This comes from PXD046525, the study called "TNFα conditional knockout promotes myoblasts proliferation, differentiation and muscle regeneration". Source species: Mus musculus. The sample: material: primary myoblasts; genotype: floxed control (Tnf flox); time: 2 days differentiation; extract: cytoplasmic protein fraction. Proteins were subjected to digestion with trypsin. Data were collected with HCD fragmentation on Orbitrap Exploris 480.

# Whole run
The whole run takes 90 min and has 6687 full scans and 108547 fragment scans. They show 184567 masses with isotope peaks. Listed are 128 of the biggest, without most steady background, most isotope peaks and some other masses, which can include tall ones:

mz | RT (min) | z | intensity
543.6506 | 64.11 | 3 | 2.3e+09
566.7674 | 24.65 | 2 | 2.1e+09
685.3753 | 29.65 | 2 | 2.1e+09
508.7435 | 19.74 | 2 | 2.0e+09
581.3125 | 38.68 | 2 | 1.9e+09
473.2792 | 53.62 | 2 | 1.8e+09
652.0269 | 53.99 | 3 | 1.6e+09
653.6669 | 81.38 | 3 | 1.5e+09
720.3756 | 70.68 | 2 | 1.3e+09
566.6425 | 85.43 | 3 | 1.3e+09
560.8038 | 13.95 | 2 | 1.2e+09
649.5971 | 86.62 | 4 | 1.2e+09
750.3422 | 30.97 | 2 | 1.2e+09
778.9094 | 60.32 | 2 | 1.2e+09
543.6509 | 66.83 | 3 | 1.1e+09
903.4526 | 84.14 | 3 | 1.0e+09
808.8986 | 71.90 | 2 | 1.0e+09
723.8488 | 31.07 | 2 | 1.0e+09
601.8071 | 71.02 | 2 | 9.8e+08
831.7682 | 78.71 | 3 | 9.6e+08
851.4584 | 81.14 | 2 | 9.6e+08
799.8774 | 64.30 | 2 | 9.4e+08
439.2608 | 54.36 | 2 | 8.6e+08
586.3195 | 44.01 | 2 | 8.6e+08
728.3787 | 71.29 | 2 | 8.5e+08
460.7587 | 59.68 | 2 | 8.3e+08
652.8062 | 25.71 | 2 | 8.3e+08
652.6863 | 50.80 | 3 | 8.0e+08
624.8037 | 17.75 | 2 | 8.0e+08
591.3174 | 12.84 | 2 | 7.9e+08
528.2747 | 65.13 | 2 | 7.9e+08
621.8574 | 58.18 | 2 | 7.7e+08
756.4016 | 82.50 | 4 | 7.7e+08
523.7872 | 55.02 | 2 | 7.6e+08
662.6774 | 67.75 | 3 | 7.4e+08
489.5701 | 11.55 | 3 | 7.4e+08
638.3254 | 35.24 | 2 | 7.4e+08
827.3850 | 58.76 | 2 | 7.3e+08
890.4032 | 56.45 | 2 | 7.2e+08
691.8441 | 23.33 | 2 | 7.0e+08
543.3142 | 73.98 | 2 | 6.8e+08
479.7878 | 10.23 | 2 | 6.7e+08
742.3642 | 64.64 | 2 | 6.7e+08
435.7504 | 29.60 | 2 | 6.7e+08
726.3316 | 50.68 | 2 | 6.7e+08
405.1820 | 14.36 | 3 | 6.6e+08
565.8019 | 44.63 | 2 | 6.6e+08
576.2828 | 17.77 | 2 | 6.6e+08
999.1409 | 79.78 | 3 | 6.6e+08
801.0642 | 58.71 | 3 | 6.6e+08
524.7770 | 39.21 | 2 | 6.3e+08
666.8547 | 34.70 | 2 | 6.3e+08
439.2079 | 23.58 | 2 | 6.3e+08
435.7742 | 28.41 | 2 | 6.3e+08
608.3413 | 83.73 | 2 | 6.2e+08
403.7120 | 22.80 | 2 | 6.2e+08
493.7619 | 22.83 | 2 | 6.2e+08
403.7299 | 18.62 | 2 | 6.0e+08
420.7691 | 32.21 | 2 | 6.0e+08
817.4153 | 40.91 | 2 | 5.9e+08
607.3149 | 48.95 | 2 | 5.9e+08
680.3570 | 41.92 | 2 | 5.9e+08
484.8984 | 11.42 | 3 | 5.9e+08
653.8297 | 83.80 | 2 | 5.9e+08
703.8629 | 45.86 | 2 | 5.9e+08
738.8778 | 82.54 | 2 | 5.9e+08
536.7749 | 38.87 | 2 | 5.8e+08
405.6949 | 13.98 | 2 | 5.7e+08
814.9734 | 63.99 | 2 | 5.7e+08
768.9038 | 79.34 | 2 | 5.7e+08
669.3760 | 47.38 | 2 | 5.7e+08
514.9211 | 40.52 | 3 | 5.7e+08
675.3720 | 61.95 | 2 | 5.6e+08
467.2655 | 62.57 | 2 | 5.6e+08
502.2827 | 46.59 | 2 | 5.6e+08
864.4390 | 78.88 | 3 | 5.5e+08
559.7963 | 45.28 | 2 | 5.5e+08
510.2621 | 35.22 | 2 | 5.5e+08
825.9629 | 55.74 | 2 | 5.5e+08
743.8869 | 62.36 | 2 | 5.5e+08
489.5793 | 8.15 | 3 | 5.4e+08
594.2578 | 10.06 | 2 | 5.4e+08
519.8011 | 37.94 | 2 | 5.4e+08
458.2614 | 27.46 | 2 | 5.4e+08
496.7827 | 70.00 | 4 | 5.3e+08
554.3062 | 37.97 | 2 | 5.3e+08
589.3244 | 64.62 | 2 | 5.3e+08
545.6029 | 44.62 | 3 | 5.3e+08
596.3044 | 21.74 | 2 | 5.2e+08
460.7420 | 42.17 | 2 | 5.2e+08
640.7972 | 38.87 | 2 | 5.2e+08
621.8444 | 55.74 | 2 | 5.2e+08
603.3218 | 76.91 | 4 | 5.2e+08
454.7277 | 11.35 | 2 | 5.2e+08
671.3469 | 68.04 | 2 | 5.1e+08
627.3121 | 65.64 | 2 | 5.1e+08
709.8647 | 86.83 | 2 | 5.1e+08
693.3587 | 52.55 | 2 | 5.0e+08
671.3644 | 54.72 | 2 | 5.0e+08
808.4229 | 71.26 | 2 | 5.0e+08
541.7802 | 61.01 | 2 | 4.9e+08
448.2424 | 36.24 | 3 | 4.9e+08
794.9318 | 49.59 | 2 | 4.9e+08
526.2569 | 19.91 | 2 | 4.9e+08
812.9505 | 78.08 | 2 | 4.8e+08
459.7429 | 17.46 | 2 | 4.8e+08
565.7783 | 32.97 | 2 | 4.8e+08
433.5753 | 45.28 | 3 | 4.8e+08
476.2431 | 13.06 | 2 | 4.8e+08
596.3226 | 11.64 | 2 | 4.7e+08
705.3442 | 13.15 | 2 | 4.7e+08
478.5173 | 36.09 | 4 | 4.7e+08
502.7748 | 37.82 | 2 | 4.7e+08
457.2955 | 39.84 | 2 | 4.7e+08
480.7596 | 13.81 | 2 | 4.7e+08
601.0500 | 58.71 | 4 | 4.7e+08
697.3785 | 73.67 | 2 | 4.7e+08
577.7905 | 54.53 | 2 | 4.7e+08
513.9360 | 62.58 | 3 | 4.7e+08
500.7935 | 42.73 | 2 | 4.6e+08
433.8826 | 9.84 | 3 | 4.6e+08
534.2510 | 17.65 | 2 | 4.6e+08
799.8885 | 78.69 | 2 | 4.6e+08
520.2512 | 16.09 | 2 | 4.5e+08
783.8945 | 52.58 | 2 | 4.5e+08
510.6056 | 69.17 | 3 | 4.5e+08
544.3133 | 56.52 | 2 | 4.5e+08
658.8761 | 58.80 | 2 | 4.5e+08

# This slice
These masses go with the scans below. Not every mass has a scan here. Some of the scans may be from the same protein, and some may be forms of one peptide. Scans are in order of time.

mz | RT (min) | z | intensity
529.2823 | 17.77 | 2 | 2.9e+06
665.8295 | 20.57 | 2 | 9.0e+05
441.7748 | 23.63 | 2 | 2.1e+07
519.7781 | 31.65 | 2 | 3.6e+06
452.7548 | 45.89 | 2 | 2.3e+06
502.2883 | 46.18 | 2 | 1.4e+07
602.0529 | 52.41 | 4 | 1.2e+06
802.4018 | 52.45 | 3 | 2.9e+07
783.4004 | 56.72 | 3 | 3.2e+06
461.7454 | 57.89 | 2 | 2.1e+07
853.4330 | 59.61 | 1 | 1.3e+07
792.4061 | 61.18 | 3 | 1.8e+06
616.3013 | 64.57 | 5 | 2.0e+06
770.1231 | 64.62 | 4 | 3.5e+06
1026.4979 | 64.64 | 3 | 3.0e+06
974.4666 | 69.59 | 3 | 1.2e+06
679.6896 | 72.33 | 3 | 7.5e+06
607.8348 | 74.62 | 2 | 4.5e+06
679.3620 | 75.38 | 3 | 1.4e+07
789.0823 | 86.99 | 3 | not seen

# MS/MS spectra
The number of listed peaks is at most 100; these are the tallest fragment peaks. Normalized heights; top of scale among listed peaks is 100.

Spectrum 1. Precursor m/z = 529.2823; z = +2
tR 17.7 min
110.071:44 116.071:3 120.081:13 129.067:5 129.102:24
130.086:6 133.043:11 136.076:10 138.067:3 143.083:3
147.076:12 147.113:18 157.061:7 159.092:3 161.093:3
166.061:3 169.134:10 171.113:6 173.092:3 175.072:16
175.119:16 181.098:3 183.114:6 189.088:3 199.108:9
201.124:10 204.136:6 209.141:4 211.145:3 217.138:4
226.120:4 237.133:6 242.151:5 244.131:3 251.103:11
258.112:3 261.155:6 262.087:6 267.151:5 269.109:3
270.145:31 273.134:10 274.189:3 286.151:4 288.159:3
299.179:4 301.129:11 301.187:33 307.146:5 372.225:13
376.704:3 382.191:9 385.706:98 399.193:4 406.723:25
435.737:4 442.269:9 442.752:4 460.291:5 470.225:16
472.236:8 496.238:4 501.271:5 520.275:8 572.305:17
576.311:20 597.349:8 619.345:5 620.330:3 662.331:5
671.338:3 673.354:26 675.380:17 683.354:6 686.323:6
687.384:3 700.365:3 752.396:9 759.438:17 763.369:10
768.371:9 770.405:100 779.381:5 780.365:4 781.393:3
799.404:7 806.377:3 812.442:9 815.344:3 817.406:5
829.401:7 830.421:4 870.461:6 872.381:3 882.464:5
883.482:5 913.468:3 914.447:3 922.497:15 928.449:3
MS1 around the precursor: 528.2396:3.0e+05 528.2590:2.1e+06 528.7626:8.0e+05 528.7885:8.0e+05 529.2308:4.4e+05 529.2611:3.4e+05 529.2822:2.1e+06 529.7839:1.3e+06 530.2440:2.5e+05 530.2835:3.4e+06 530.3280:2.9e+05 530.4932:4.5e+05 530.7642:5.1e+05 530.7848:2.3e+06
Sequence: SSLPTAEAPGK (prob. 0.99)
Source protein: SEC24 homolog D, COPII coat complex component (Sec24d, Q6NXL1)
Annotation:
770.405 y8
385.706 y8²⁺
301.187 y3
270.145 b3-H2O
673.354 y7
129.102 y1-H2O
147.113 y1
572.305 y6
175.072 b2
470.225 PTAEA internal
372.225 y4
147.076 a2
201.124 SL internal
752.396 y8-H2O
199.108 PT internal
520.275 prec-H2O²⁺
157.061 b2-H2O
171.113 PT-CO internal
130.086 y1-NH3
204.136 y2
183.114 SL-H2O internal
883.482 y9
501.271 y5
226.120 APG internal
288.159 b3
181.098 PT-H2O internal
173.092 TA internal
376.704 y8-H2O²⁺
211.145 LP internal

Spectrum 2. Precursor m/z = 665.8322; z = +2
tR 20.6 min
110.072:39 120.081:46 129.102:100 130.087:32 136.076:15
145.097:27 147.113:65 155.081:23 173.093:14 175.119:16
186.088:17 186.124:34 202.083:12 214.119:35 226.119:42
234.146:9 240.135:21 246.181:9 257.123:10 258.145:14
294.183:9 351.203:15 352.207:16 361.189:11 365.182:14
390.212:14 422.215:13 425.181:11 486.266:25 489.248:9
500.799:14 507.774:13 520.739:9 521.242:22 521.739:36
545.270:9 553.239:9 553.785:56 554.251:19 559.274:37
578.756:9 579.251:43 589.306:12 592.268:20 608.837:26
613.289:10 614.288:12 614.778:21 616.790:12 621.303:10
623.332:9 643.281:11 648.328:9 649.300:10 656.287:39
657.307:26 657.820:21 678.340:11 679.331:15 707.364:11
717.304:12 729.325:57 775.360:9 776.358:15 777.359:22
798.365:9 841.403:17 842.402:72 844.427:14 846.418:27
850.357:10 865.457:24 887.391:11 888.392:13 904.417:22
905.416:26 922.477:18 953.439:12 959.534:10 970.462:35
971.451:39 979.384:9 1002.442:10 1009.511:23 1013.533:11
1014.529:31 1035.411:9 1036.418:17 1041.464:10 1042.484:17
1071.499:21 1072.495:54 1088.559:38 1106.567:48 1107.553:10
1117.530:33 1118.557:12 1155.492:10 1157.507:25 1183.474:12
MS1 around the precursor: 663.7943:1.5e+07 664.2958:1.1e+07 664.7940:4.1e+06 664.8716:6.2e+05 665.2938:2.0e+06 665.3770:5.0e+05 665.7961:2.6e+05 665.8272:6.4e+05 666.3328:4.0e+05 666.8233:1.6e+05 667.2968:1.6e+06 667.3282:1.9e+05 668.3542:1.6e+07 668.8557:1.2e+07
Sequence: NVFQIHSDSQR (prob. 0.99)
Source protein: SEC24 homolog D, COPII coat complex component (Sec24d, Q6NXL1)
Annotation:
842.402 y7
729.325 y6
120.081 Imm-F
110.072 Imm-H
559.274 y9²⁺
214.119 b2
970.462 y8
186.124 a2
1117.530 y9
657.307 prec-NH3²⁺
592.268 y5
175.119 y1
390.212 y3
953.439 y8-NH3
361.189 b3
489.248 b4

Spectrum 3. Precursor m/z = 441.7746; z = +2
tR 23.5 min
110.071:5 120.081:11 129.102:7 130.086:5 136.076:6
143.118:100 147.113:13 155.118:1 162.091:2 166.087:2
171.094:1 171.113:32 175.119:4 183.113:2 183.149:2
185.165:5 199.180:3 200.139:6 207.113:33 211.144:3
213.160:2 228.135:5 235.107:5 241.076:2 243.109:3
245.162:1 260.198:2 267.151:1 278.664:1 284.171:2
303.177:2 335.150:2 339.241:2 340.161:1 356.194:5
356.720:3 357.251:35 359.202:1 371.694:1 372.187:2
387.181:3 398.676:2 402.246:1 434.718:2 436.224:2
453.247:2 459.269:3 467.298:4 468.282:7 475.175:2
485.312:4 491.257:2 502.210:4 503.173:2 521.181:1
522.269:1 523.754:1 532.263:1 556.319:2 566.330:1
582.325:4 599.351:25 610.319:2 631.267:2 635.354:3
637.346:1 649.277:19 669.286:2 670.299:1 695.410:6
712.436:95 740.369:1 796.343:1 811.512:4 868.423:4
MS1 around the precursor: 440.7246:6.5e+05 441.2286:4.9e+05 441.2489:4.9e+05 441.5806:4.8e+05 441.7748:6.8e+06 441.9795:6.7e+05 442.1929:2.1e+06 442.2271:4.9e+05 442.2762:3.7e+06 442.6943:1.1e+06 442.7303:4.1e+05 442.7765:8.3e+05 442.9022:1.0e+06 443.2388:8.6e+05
Sequence: AVLNQPLK (prob. 0.99)
Source protein: SEC24 homolog D, COPII coat complex component (Sec24d, Q6NXL1)
Annotation:
143.118 a2
712.436 y6
357.251 y3
171.113 b2
599.351 y5
147.113 y1
468.282 y4-NH3
129.102 y1-H2O
200.139 LN-CO internal
695.410 y6-NH3
228.135 LN internal
185.165 VL-CO internal
356.194 LNQ internal
130.086 y1-NH3
582.325 y5-NH3
485.312 y4
811.512 y7
467.298 y4-H2O
243.109 NQ internal
356.720 y6²⁺
211.144 PL internal
183.149 PL-CO internal
453.247 LNQP internal
213.160 VL internal
260.198 y2
339.241 y3-H2O
340.161 NQP internal

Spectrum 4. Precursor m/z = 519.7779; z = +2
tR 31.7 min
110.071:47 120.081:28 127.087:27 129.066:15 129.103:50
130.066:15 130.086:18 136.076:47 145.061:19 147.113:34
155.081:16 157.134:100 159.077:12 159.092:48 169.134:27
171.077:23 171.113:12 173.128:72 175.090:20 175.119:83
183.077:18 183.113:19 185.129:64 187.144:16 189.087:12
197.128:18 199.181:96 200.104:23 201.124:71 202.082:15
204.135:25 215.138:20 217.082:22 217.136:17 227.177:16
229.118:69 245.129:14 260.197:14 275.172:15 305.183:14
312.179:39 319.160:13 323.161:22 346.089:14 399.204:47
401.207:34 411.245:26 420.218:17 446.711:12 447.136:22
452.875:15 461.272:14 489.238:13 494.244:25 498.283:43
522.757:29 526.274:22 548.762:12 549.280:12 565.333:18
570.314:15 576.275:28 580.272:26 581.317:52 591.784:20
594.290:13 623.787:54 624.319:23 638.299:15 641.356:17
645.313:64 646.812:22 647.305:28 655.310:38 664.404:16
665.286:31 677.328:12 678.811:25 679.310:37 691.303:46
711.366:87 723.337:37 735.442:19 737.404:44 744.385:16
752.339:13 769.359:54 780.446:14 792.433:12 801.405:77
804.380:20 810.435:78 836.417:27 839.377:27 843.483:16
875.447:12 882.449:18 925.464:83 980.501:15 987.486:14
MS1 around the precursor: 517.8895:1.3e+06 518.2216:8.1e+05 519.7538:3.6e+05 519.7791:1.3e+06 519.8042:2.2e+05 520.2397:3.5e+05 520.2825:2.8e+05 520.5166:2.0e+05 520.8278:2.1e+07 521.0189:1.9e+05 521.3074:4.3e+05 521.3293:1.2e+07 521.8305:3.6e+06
Sequence: IDVSYSNIK (prob. 0.99)
Source protein: SEC24 homolog D, COPII coat complex component (Sec24d, Q6NXL1)
Annotation:
711.366 y6
925.464 y8
810.435 y7
201.124 a2
229.118 b2
129.103 y1-H2O
136.076 Imm-Y
147.113 y1
647.305 b6-H2O
130.086 y1-NH3
260.197 y2
461.272 y4

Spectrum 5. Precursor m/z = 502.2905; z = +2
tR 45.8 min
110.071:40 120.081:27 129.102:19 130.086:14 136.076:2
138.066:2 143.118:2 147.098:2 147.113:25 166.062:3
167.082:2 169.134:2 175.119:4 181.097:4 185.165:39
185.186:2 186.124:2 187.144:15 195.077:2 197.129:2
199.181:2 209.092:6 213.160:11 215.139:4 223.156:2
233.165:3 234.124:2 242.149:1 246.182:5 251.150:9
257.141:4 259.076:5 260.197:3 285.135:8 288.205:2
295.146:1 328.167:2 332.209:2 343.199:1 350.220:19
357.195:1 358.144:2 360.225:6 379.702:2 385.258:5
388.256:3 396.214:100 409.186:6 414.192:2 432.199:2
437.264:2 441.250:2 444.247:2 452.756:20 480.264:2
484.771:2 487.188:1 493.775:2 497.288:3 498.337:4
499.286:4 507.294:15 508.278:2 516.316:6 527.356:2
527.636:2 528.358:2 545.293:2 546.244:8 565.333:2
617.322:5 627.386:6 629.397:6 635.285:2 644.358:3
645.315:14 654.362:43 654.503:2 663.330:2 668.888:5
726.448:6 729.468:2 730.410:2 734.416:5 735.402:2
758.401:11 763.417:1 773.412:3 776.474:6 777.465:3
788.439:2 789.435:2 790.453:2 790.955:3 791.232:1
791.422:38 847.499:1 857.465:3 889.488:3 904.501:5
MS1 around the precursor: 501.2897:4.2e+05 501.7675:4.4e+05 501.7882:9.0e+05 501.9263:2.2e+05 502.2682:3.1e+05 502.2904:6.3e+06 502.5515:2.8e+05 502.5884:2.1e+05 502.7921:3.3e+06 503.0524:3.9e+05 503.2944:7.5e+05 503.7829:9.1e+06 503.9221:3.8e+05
Sequence: VLHFFNVK (prob. 0.99)
Source protein: SEC24 homolog D, COPII coat complex component (Sec24d, Q6NXL1)
Annotation:
396.214 y6²⁺
654.362 y5
110.071 Imm-H
185.165 a2
791.422 y6
120.081 Imm-F
147.113 y1
452.756 y7²⁺
129.102 y1-H2O
350.220 b3
507.294 y4
130.086 y1-NH3
758.401 b6
213.160 b2
251.150 LH internal
546.244 HFFN internal
285.135 HF internal
409.186 FFN internal
360.225 y3
246.182 y2
904.501 y7
257.141 HF-CO internal
857.465 b7
497.288 b4
644.358 b5
332.209 b3-H2O
493.775 prec-NH3²⁺
379.702 b6²⁺
223.156 LH-CO internal
444.247 y7-NH3²⁺
343.199 y3-NH3
295.146 FF internal

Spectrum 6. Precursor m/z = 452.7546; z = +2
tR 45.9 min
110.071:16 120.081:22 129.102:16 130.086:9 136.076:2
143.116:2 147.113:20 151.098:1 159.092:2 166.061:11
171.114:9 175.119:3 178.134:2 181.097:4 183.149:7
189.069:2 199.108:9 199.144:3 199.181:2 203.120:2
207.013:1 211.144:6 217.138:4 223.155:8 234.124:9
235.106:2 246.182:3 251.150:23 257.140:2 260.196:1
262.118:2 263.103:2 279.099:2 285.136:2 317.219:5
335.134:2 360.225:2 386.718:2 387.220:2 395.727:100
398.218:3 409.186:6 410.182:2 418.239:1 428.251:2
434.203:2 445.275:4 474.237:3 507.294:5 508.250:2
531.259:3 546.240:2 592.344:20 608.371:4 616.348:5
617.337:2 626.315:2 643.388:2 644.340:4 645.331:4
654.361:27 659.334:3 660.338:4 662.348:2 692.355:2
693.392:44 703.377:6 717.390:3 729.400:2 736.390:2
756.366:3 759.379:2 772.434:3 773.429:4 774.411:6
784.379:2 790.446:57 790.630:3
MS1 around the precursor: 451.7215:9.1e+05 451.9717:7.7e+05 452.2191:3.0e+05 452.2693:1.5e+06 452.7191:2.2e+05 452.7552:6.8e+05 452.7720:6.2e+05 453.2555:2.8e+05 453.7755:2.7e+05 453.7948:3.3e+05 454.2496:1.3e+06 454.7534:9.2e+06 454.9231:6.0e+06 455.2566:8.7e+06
Relative to scan 5, this peptide measures about 99.07 Da lighter. The peaks in common include that scan's y1, y2, y3, y4 and y5. Moved by the same mass: scan 5's b3 to 251.150 (b2 here), b4 to 398.218 (b3 here), b6 to 659.334 (b5 here).
Sequence: LHFFNVK (prob. 0.98)
Source protein: SEC24 homolog D, COPII coat complex component (Sec24d, Q6NXL1)
Annotation:
654.361 y5
251.150 b2
120.081 Imm-F
147.113 y1
129.102 y1-H2O
110.071 Imm-H
130.086 y1-NH3
223.155 a2
409.186 FFN internal
507.294 y4
398.218 b3
246.182 y2
659.334 b5
360.225 y3

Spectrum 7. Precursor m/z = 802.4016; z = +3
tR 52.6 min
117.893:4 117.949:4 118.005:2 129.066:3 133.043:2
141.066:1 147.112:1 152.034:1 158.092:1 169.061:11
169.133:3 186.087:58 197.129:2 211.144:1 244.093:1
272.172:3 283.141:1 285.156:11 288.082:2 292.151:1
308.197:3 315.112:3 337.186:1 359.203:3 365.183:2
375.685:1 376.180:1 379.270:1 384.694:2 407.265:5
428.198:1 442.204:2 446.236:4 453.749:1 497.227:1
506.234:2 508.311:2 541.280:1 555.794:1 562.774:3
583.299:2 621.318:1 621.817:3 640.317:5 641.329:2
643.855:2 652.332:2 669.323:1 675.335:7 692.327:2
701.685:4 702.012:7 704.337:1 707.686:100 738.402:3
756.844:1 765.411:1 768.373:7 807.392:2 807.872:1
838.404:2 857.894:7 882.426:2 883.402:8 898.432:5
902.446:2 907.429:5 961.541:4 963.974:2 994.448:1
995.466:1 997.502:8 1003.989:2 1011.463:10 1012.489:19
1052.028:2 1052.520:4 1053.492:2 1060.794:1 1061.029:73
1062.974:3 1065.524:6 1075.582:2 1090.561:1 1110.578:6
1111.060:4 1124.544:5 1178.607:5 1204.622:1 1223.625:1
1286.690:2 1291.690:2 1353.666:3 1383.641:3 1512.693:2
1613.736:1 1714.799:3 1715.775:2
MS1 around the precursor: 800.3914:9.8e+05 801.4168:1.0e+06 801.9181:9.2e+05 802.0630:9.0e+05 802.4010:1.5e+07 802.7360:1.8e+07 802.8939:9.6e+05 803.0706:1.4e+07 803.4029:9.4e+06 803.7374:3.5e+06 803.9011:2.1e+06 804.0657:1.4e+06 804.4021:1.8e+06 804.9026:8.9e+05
Sequence: GQVPPLVTTEC[+57.0215]VIQDQGHSSPR (prob. 0.99)
Source protein: SEC24 homolog D, COPII coat complex component (Sec24d, Q6NXL1)
Annotation:
707.686 y19³⁺
1061.029 y19²⁺
186.087 b2
1012.489 y18²⁺
169.061 b2-NH3
285.156 b3
1011.463 y9
883.402 y8
768.373 y7
857.894 y15²⁺
1124.544 y10
907.429 y16²⁺
407.265 VPPL internal
898.432 y16-H2O²⁺
640.317 y6
1052.520 y19-NH3²⁺
446.236 y4
359.203 y3
1714.799 y15
169.133 VP-CO internal
272.172 y2
562.774 y10²⁺
308.197 PPL internal
1383.641 y12
1052.028 y19-H2O²⁺
963.974 y17²⁺
384.694 y7²⁺
506.234 y9²⁺
583.299 y5
197.129 VP internal
442.204 y8²⁺
692.327 y12²⁺
1003.989 y18-NH3²⁺
365.183 b4-NH3
1512.693 y13
133.043 Imm-C(cam)
508.311 PPLVT internal
1613.736 y14
1223.625 y11
292.151 y5²⁺
244.093 QD internal
211.144 PL internal
158.092 a2
994.448 y9-NH3
283.141 y5-H2O²⁺
375.685 y7-H2O²⁺
497.227 y9-H2O²⁺
756.844 y13²⁺
376.180 y7-NH3²⁺

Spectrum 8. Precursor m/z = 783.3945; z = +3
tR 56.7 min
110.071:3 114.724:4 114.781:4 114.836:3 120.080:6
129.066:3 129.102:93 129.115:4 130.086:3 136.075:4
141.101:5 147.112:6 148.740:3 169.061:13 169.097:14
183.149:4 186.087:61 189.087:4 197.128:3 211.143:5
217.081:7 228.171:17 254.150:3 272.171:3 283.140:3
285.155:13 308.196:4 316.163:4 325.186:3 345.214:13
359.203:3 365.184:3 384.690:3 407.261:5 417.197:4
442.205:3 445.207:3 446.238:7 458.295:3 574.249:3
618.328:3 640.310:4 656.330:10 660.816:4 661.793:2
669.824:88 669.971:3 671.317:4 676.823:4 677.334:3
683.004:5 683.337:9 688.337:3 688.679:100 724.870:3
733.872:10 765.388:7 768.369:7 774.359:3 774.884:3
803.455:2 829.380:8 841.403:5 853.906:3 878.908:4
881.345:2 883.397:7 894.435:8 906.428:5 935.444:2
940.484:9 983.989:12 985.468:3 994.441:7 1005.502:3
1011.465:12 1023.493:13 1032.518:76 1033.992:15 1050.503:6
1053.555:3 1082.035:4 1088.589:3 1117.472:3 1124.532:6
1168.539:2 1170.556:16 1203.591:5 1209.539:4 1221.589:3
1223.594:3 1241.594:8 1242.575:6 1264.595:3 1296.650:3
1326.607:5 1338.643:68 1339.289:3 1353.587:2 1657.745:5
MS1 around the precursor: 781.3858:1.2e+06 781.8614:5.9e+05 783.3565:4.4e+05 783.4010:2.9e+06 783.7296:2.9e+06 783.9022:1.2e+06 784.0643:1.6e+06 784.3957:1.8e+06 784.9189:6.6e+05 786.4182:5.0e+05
Relative to scan 7, this peptide measures about 57.02 Da lighter. Shared peaks include scan 7's y4, y6, y7, y7²⁺, y8, y8²⁺, y9 and y10. Shifted by that mass, divided by the ion's charge: scan 7's y12 to 1326.607, y15 to 1657.745, y15²⁺ to 829.380, y16²⁺ to 878.908, y17²⁺ to 935.444.
Sequence: GQVPPLVTTECVIQDQGHSSPR (prob. 0.99)
Source protein: SEC24 homolog D, COPII coat complex component (Sec24d, Q6NXL1)
Annotation:
688.679 y19³⁺
1032.518 y19²⁺
186.087 b2
1023.493 y19-H2O²⁺
169.061 b2-NH3
285.155 b3
983.989 y18²⁺
1011.465 y9
829.380 y15²⁺
994.441 y9-NH3
883.397 y8
768.369 y7
446.238 y4
1124.532 y10
1326.607 y12
407.261 VPPL internal
1657.745 y15
640.310 y6
1082.035 y20²⁺
878.908 y16²⁺
308.196 PPL internal
129.115 Imm-R
110.071 Imm-H
445.207 ECVI internal
384.690 y7²⁺
365.184 b4-NH3
1223.594 y11
325.186 QVP internal
272.171 y2
283.140 y5-H2O²⁺
359.203 y3
442.205 y8²⁺
935.444 y17²⁺

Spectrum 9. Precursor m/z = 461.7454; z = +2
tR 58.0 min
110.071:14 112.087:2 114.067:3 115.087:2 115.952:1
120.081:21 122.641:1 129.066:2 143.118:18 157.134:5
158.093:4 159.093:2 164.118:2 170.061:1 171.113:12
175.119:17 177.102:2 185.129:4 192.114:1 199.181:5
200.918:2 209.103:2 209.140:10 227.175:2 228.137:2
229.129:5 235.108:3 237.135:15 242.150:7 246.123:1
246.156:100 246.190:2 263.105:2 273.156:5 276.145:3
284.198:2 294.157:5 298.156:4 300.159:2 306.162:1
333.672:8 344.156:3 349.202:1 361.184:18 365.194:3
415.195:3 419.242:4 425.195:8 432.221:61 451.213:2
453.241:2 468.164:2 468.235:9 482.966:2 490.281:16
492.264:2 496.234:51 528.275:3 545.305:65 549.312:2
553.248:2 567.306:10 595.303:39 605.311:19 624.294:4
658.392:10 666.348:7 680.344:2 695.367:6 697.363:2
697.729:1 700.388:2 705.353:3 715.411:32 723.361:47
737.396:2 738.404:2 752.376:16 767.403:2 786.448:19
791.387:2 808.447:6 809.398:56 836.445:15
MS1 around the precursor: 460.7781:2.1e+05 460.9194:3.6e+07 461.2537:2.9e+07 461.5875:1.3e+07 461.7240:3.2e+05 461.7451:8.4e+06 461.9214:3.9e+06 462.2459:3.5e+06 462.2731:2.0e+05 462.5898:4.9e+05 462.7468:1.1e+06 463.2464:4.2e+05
Sequence: IGFDAIMR (prob. 0.99)
Source protein: SEC24 homolog D, COPII coat complex component (Sec24d, Q6NXL1)
Annotation:
809.398 y7
120.081 Imm-F
605.311 y5
143.118 a2
175.119 y1
490.281 y4
752.376 y6
171.113 b2
158.093 y1-NH3
419.242 y3
415.195 b4-H2O
112.087 Imm-R-NH3
791.387 y7-H2O
306.162 y2
Probable second peptide in the scan: HVGMAVAGLLADAR, 3+, precursor 460.92. Ions: b2 237.135, y2 246.156, b3 294.157, y3 361.184, b4 425.195, y4 432.221, b5 496.234, y5 545.305, b6 595.303, y6 658.392, y7 715.411, b8 723.361, y8 786.448, b9 836.445

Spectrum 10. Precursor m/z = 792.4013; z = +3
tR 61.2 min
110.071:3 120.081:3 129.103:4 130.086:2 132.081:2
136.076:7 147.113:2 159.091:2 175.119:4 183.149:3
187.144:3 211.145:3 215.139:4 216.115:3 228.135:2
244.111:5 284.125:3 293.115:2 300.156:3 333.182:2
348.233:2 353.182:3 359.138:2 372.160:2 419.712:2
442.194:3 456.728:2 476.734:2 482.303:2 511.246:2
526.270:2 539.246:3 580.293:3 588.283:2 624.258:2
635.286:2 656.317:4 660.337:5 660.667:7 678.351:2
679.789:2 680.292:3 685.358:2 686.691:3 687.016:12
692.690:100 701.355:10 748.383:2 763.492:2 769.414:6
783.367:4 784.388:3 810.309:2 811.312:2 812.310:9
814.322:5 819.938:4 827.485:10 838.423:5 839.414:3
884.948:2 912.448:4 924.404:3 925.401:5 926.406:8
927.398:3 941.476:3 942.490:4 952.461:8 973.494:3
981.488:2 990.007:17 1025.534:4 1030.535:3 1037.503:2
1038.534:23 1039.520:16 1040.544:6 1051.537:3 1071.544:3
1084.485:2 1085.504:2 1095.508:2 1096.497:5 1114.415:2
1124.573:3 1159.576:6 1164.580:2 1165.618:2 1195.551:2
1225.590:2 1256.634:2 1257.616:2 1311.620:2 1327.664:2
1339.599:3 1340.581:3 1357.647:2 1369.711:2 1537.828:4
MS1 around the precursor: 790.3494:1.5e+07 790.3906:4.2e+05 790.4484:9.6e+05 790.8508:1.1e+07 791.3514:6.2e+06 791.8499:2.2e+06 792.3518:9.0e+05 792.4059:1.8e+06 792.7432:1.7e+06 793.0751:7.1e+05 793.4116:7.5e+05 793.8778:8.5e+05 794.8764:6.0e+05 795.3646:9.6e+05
Sequence: ADIPPNETPLYLVNHGESGPVR (prob. 0.90)
Source protein: SEC24 homolog D, COPII coat complex component (Sec24d, Q6NXL1)
Annotation:
692.690 y19³⁺
1038.534 y19²⁺
990.007 y18²⁺
701.355 y7
952.461 y9
136.076 Imm-Y
769.414 y14²⁺
838.423 y8
819.938 y15²⁺
175.119 y1
1537.828 y14
110.071 Imm-H
300.156 b3
1051.537 y10
941.476 y17²⁺
1030.535 b10-H2O
539.246 PPNET internal
442.194 PNET internal
419.712 y8²⁺
526.270 y10²⁺
981.488 y18-NH3²⁺
476.734 y9²⁺
1327.664 y12

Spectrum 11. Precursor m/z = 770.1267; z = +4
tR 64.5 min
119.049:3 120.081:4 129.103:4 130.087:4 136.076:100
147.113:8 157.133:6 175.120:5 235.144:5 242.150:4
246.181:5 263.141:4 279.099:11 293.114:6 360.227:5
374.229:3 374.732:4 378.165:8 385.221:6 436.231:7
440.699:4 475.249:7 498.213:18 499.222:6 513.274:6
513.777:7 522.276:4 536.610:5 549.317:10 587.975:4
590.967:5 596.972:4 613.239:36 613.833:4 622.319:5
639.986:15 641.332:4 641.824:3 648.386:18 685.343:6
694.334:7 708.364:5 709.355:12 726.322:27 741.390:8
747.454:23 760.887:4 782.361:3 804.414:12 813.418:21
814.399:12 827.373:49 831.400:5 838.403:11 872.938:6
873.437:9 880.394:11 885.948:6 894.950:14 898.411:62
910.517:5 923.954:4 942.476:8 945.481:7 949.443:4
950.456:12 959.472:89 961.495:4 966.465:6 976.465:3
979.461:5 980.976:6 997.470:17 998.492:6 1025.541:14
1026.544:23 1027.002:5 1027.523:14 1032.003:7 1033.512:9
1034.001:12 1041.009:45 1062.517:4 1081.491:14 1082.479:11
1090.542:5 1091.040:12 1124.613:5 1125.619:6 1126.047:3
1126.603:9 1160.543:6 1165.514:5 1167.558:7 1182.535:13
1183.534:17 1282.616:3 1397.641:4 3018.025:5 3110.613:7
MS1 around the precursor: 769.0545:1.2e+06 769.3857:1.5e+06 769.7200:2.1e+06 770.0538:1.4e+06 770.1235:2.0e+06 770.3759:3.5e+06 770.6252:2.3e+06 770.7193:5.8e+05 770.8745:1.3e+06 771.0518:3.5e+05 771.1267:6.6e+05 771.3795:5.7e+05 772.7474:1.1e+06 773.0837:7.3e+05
Sequence: RLDHYEKPELSLGSYEYVATLDYC[+57.0215]R (prob. 0.99)
Source protein: SEC24 homolog D, COPII coat complex component (Sec24d, Q6NXL1)
Annotation:
136.076 Imm-Y
959.472 b16²⁺
898.411 y7
827.373 y6
1041.009 b17²⁺
613.239 y4
726.322 y5
813.418 b14²⁺
498.213 y3
997.470 y8
639.986 b16³⁺
894.950 b15²⁺
814.399 b6
1091.040 b18²⁺ isotope
804.414 b14-H2O²⁺
950.456 b16-H2O²⁺
279.099 DY internal
880.394 y7-H2O
942.476 b7
741.390 b12²⁺
1167.558 b20-H2O²⁺
1032.003 b17-H2O²⁺
694.334 b17³⁺
1160.543 y9
685.343 b5
293.114 YE internal
385.221 b3
885.948 b15-H2O²⁺
1090.542 b18²⁺
979.461 y8-H2O
235.144 YV-CO internal
175.120 y1
596.972 b15³⁺
760.887 b13-H2O²⁺
440.699 y7-H2O²⁺
522.276 b4
641.332 b10²⁺
263.141 YV internal
1126.047 b19²⁺
Probable second peptide in the scan: GAHGIIVVYDVTDQESFNNVK, 3+, precursor 769.05. Ions: y1 147.113, y2 246.181, y3 360.227, b5 436.231, b6 549.317, b7 648.386, y6 708.364, b8 747.454, b9 910.517, b10 1025.541, b11 1124.613

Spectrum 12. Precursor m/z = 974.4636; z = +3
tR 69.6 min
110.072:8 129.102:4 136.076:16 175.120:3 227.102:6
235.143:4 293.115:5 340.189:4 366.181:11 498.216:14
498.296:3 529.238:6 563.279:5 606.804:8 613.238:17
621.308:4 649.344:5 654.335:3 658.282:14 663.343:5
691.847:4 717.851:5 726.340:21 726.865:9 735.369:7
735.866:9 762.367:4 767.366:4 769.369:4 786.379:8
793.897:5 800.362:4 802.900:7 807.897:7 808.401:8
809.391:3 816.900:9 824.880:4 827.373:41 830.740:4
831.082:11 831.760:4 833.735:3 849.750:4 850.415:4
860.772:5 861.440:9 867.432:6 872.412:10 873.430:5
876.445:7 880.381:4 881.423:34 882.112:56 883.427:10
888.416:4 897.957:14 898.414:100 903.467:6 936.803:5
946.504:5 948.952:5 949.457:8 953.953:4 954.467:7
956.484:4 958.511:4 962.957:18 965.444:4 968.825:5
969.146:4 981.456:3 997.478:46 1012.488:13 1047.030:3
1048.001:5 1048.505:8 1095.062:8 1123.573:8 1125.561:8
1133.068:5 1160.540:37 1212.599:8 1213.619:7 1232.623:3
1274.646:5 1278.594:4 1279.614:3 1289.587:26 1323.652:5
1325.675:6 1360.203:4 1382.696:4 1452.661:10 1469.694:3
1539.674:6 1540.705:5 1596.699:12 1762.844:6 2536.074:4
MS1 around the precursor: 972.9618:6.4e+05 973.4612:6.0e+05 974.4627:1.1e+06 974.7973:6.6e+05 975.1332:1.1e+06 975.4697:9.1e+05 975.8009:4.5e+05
Against scan 11, this peptide measures about 156.11 Da lighter. Recurring here: scan 11's y1, y3, y4, y6, y7, y8 and y9. Shifted by that mass, divided by the ion's charge: that scan's b5 to 529.238 (b4 here), b6 to 658.282 (b5 here), b7 to 786.379 (b6 here), b10²⁺ to 563.279 (b9²⁺ here), b12²⁺ to 663.343 (b11²⁺ here).
Sequence: LDHYEKPELSLGSYEYVATLDYC[+57.0215]R (prob. 0.99)
Source protein: SEC24 homolog D, COPII coat complex component (Sec24d, Q6NXL1)
Annotation:
898.414 y7
997.478 y8
827.373 y6
1160.540 y9
881.423 b15²⁺
1289.587 y10
962.957 b16²⁺
613.238 y4
136.076 Imm-Y
658.282 b5
498.216 y3
1012.488 b8
1596.699 y13
366.181 b3
1452.661 y11
872.412 b15-H2O²⁺
883.427 b7
816.900 b14²⁺
735.866 b13²⁺ isotope
726.865 b13-NH3²⁺
808.401 b14-NH3²⁺
110.072 Imm-H
1048.505 b18²⁺ isotope
1212.599 b10
786.379 b6
1125.561 b9
606.804 b10²⁺
735.369 b13²⁺
807.897 b14-H2O²⁺
529.238 b4
1539.674 y12
227.102 PE internal
1325.675 b11
293.115 YE internal
563.279 b9²⁺
1048.001 b18²⁺
663.343 b11²⁺
1382.696 b12
340.189 PEL internal
691.847 b12²⁺
953.953 b16-H2O²⁺
880.381 y7-H2O
1278.594 y21²⁺
654.335 b11-H2O²⁺
175.120 y1

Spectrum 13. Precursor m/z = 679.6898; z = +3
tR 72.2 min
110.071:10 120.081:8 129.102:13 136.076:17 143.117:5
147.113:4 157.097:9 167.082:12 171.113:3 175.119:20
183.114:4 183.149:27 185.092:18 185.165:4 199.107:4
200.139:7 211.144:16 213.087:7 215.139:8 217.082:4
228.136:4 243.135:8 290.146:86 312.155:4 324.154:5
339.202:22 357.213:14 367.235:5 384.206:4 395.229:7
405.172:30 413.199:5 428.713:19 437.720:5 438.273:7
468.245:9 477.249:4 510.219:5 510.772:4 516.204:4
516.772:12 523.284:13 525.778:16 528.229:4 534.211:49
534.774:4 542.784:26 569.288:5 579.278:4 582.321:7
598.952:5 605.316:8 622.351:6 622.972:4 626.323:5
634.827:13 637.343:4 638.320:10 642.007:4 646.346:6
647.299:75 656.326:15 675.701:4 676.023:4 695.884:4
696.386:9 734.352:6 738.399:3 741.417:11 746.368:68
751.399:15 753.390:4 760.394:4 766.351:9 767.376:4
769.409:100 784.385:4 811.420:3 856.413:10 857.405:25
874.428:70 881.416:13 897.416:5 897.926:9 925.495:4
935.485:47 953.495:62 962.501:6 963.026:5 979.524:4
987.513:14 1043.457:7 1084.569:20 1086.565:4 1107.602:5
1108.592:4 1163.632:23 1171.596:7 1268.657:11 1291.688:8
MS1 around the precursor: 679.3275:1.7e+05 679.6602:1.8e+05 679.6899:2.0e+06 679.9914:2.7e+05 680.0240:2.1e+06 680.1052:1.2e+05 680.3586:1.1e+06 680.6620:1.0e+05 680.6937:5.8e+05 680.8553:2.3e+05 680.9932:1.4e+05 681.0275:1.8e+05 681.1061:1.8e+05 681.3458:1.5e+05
Sequence: KLDPDSIPSPIQVIEN[+0.9840]DR (prob. 0.99)
Source protein: SEC24 homolog D, COPII coat complex component (Sec24d, Q6NXL1)
Annotation:
769.409 b7
290.146 y2
647.299 y5
874.428 y7
746.368 y6
953.495 b9
534.211 y4
935.485 b9-H2O
405.172 y3
183.149 IP-CO internal
542.784 y9²⁺
857.405 y7-NH3
1163.632 b11
339.202 b3-H2O
175.119 y1
1084.569 y9
428.713 y7-H2O²⁺
185.092 PS internal
525.778 b10²⁺
211.144 IP internal
656.326 b6
751.399 b7-H2O
357.213 b3
987.513 y8
634.827 y11²⁺
523.284 PSPIQ internal
516.772 b10-H2O²⁺
167.082 PS-H2O internal
741.417 a7
1268.657 y11
856.413 y7-H2O
638.320 b6-H2O
468.245 b9-H2O²⁺
157.097 PS-CO internal
243.135 IE internal
1291.688 b12
215.139 IE-CO internal
1171.596 y10
395.229 IPSP internal
582.321 b11²⁺
438.273 PIQV internal
200.139 QV-CO internal
213.087 DP internal
646.346 b12²⁺
437.720 y7²⁺
626.323 y11-NH3²⁺
324.154 y5²⁺
569.288 b5
695.884 b13²⁺
925.495 a9
477.249 b9²⁺
637.343 b12-H2O²⁺
516.204 y4-H2O
228.136 QV internal

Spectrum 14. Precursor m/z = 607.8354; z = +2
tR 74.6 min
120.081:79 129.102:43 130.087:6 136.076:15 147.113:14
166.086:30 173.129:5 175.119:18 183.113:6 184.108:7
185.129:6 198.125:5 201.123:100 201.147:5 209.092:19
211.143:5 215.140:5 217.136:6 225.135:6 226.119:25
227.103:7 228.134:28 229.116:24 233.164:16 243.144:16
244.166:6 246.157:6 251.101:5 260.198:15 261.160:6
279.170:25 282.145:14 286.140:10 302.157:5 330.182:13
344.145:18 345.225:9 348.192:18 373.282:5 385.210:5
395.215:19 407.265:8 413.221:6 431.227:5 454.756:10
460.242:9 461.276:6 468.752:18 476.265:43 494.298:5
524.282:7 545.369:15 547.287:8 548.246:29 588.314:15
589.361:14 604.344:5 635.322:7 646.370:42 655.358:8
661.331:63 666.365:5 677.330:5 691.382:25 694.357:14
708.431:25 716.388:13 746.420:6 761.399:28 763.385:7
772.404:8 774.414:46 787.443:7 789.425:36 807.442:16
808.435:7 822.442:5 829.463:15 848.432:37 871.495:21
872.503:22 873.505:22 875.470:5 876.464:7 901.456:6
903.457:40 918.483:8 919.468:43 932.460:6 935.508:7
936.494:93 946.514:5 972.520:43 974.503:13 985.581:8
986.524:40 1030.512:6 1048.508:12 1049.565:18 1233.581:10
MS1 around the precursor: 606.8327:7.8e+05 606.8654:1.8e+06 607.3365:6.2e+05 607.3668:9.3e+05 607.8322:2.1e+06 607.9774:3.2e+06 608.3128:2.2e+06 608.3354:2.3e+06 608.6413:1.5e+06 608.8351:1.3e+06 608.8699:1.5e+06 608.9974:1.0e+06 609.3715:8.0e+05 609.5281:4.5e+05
Sequence: NKPPSPPAFIF (prob. 0.99)
Source protein: SEC24 homolog D, COPII coat complex component (Sec24d, Q6NXL1)
Annotation:
936.494 b9
120.081 Imm-F
919.468 b9-NH3
972.520 y9
789.425 b8
166.086 y1
226.119 b2-NH3
279.170 y2
691.382 y6
395.215 b8²⁺
468.752 b9²⁺
243.144 b2
282.145 PPS internal
460.242 b9-NH3²⁺
772.404 b8-NH3
918.483 b9-H2O
547.287 PPSPPA internal
524.282 b5
261.160 y2-H2O
225.135 b2-H2O
413.221 PPAF internal
875.470 y8

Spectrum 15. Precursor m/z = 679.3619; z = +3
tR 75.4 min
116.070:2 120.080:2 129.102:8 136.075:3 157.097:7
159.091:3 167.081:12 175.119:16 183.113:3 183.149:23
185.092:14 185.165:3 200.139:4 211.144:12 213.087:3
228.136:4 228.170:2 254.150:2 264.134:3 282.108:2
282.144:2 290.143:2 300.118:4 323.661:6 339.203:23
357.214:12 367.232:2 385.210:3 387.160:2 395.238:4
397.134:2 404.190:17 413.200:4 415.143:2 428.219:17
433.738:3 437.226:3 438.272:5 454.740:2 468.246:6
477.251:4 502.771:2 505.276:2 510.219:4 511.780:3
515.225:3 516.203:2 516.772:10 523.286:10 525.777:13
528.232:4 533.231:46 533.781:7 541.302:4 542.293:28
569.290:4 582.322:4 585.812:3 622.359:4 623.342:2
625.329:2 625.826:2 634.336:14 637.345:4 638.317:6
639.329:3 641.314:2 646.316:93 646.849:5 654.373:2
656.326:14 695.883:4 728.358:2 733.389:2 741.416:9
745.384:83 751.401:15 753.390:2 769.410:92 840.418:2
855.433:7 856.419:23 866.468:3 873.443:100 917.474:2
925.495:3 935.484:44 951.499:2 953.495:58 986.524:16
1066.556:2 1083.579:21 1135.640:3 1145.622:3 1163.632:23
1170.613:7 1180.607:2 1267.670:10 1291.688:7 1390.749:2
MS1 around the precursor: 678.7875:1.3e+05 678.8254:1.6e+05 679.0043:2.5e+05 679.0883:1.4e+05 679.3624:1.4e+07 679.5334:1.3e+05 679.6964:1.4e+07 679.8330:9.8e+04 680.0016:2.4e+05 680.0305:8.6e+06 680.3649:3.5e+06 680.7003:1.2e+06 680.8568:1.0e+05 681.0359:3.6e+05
Relative to scan 13, this peptide measures about 0.98 Da lighter. Shared peaks include that scan's b9²⁺, b10²⁺, b11, b11²⁺, b12, b13²⁺, y1 and y2. Shifted by that mass, divided by the ion's charge: that scan's y3 to 404.190, y4 to 533.231, y5 to 646.316, y5²⁺ to 323.661, y6 to 745.384.
Sequence: KLDPDSIPSPIQVIENDR (prob. 0.99)
Source protein: SEC24 homolog D, COPII coat complex component (Sec24d, Q6NXL1)
Annotation:
873.443 y7
646.316 y5
769.410 b7
745.384 y6
953.495 b9
533.231 y4
935.484 b9-H2O
542.293 y9²⁺
183.149 IP-CO internal
339.203 b3-H2O
1163.632 b11
856.419 y7-NH3
1083.579 y9
428.219 y7-H2O²⁺
404.190 y3
986.524 y8
175.119 y1
751.401 b7-H2O
634.336 y11²⁺
656.326 b6
185.092 PS internal
525.777 b10²⁺
211.144 IP internal
357.214 b3
167.081 PS-H2O internal
523.286 PSPIQ internal
516.772 b10-H2O²⁺
1267.670 y11
741.416 a7
533.781 y9-NH3²⁺
1291.688 b12
855.433 y7-H2O
157.097 PS-CO internal
1170.613 y10
468.246 b9-H2O²⁺
638.317 b6-H2O
323.661 y5²⁺
438.272 PIQV internal
413.200 PDSI internal
637.345 b12-H2O²⁺
622.359 PSPIQV internal
695.883 b13²⁺
477.251 b9²⁺
582.322 b11²⁺
300.118 PDS internal
228.136 QV internal
200.139 QV-CO internal
541.302 a5
569.290 b5
925.495 a9
385.210 b7²⁺
437.226 y7²⁺
1145.622 b11-H2O
585.812 y10²⁺
1135.640 a11
433.738 b8²⁺
264.134 PSP-H2O internal
515.225 y4-H2O
213.087 DP internal
866.468 b8
290.143 y2
282.144 PSP internal
625.826 y11-NH3²⁺
387.160 y3-NH3
625.329 y11-H2O²⁺
1066.556 y9-NH3
516.203 y4-NH3
415.143 DPDS internal
282.108 PDS-H2O internal
728.358 y6-NH3
1390.749 b13

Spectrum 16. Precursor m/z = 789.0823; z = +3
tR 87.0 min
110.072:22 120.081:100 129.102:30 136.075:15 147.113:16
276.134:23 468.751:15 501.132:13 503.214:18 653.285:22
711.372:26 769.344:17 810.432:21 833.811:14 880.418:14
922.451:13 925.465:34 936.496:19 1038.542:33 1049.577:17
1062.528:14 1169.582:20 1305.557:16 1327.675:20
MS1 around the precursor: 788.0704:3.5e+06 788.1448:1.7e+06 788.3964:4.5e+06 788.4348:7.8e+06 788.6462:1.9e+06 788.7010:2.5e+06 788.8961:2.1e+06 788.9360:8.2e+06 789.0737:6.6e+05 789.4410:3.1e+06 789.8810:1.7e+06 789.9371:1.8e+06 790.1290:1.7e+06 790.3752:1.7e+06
Compared with scan 4, this peptide measures about 1326.68 Da heavier. The peaks in common include scan 4's y1, y6, y7 and y8.
Sequence: NKPPSPPAFIFMIDVSYSNIK (prob. 0.90)
Source protein: SEC24 homolog D, COPII coat complex component (Sec24d, Q6NXL1)
Annotation:
120.081 Imm-F
925.465 y8
1038.542 y9
129.102 y1-H2O
711.372 y6
810.432 y7
1169.582 y10
1327.675 b12
936.496 b9
1049.577 b10
147.113 y1
136.075 Imm-Y
468.751 b9²⁺

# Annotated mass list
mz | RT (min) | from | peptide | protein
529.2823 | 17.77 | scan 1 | SSLPTAEAPGK | Sec24d
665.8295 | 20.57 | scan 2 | NVFQIHSDSQR | Sec24d
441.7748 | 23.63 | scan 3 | AVLNQPLK | Sec24d
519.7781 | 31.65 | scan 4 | IDVSYSNIK | Sec24d
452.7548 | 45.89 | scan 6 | LHFFNVK | Sec24d
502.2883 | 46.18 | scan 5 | VLHFFNVK | Sec24d
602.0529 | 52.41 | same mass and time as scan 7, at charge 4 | GQVPPLVTTEC[+57.0215]VIQDQGHSSPR | Sec24d
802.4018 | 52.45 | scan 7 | GQVPPLVTTEC[+57.0215]VIQDQGHSSPR | Sec24d
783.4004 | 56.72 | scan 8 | GQVPPLVTTECVIQDQGHSSPR | Sec24d
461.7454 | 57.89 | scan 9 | IGFDAIMR | Sec24d
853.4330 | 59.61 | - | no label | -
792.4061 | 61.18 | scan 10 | ADIPPNETPLYLVNHGESGPVR | Sec24d
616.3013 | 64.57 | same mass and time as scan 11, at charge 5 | RLDHYEKPELSLGSYEYVATLDYC[+57.0215]R | Sec24d
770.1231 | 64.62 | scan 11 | RLDHYEKPELSLGSYEYVATLDYC[+57.0215]R | Sec24d
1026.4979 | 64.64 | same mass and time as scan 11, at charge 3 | RLDHYEKPELSLGSYEYVATLDYC[+57.0215]R | Sec24d
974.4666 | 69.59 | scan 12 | LDHYEKPELSLGSYEYVATLDYC[+57.0215]R | Sec24d
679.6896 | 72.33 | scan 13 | KLDPDSIPSPIQVIEN[+0.9840]DR | Sec24d
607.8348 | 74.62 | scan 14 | NKPPSPPAFIF | Sec24d
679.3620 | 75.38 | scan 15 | KLDPDSIPSPIQVIENDR | Sec24d
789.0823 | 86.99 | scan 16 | NKPPSPPAFIFMIDVSYSNIK | Sec24d

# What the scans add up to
- Scans 1, 2, 3, 4, 5, 6, 7, 8, 9, 10, 11, 12, 13, 14, 15 and 16: 14 peptides of SEC24 homolog D, COPII coat complex component (Sec24d, Q6NXL1). These scans cover residues 258-275, 289-310, 341-362, 408-432, 434-454, 493-500, 582-592, 662-672, 685-692 and 796-803 of its 1032 residues.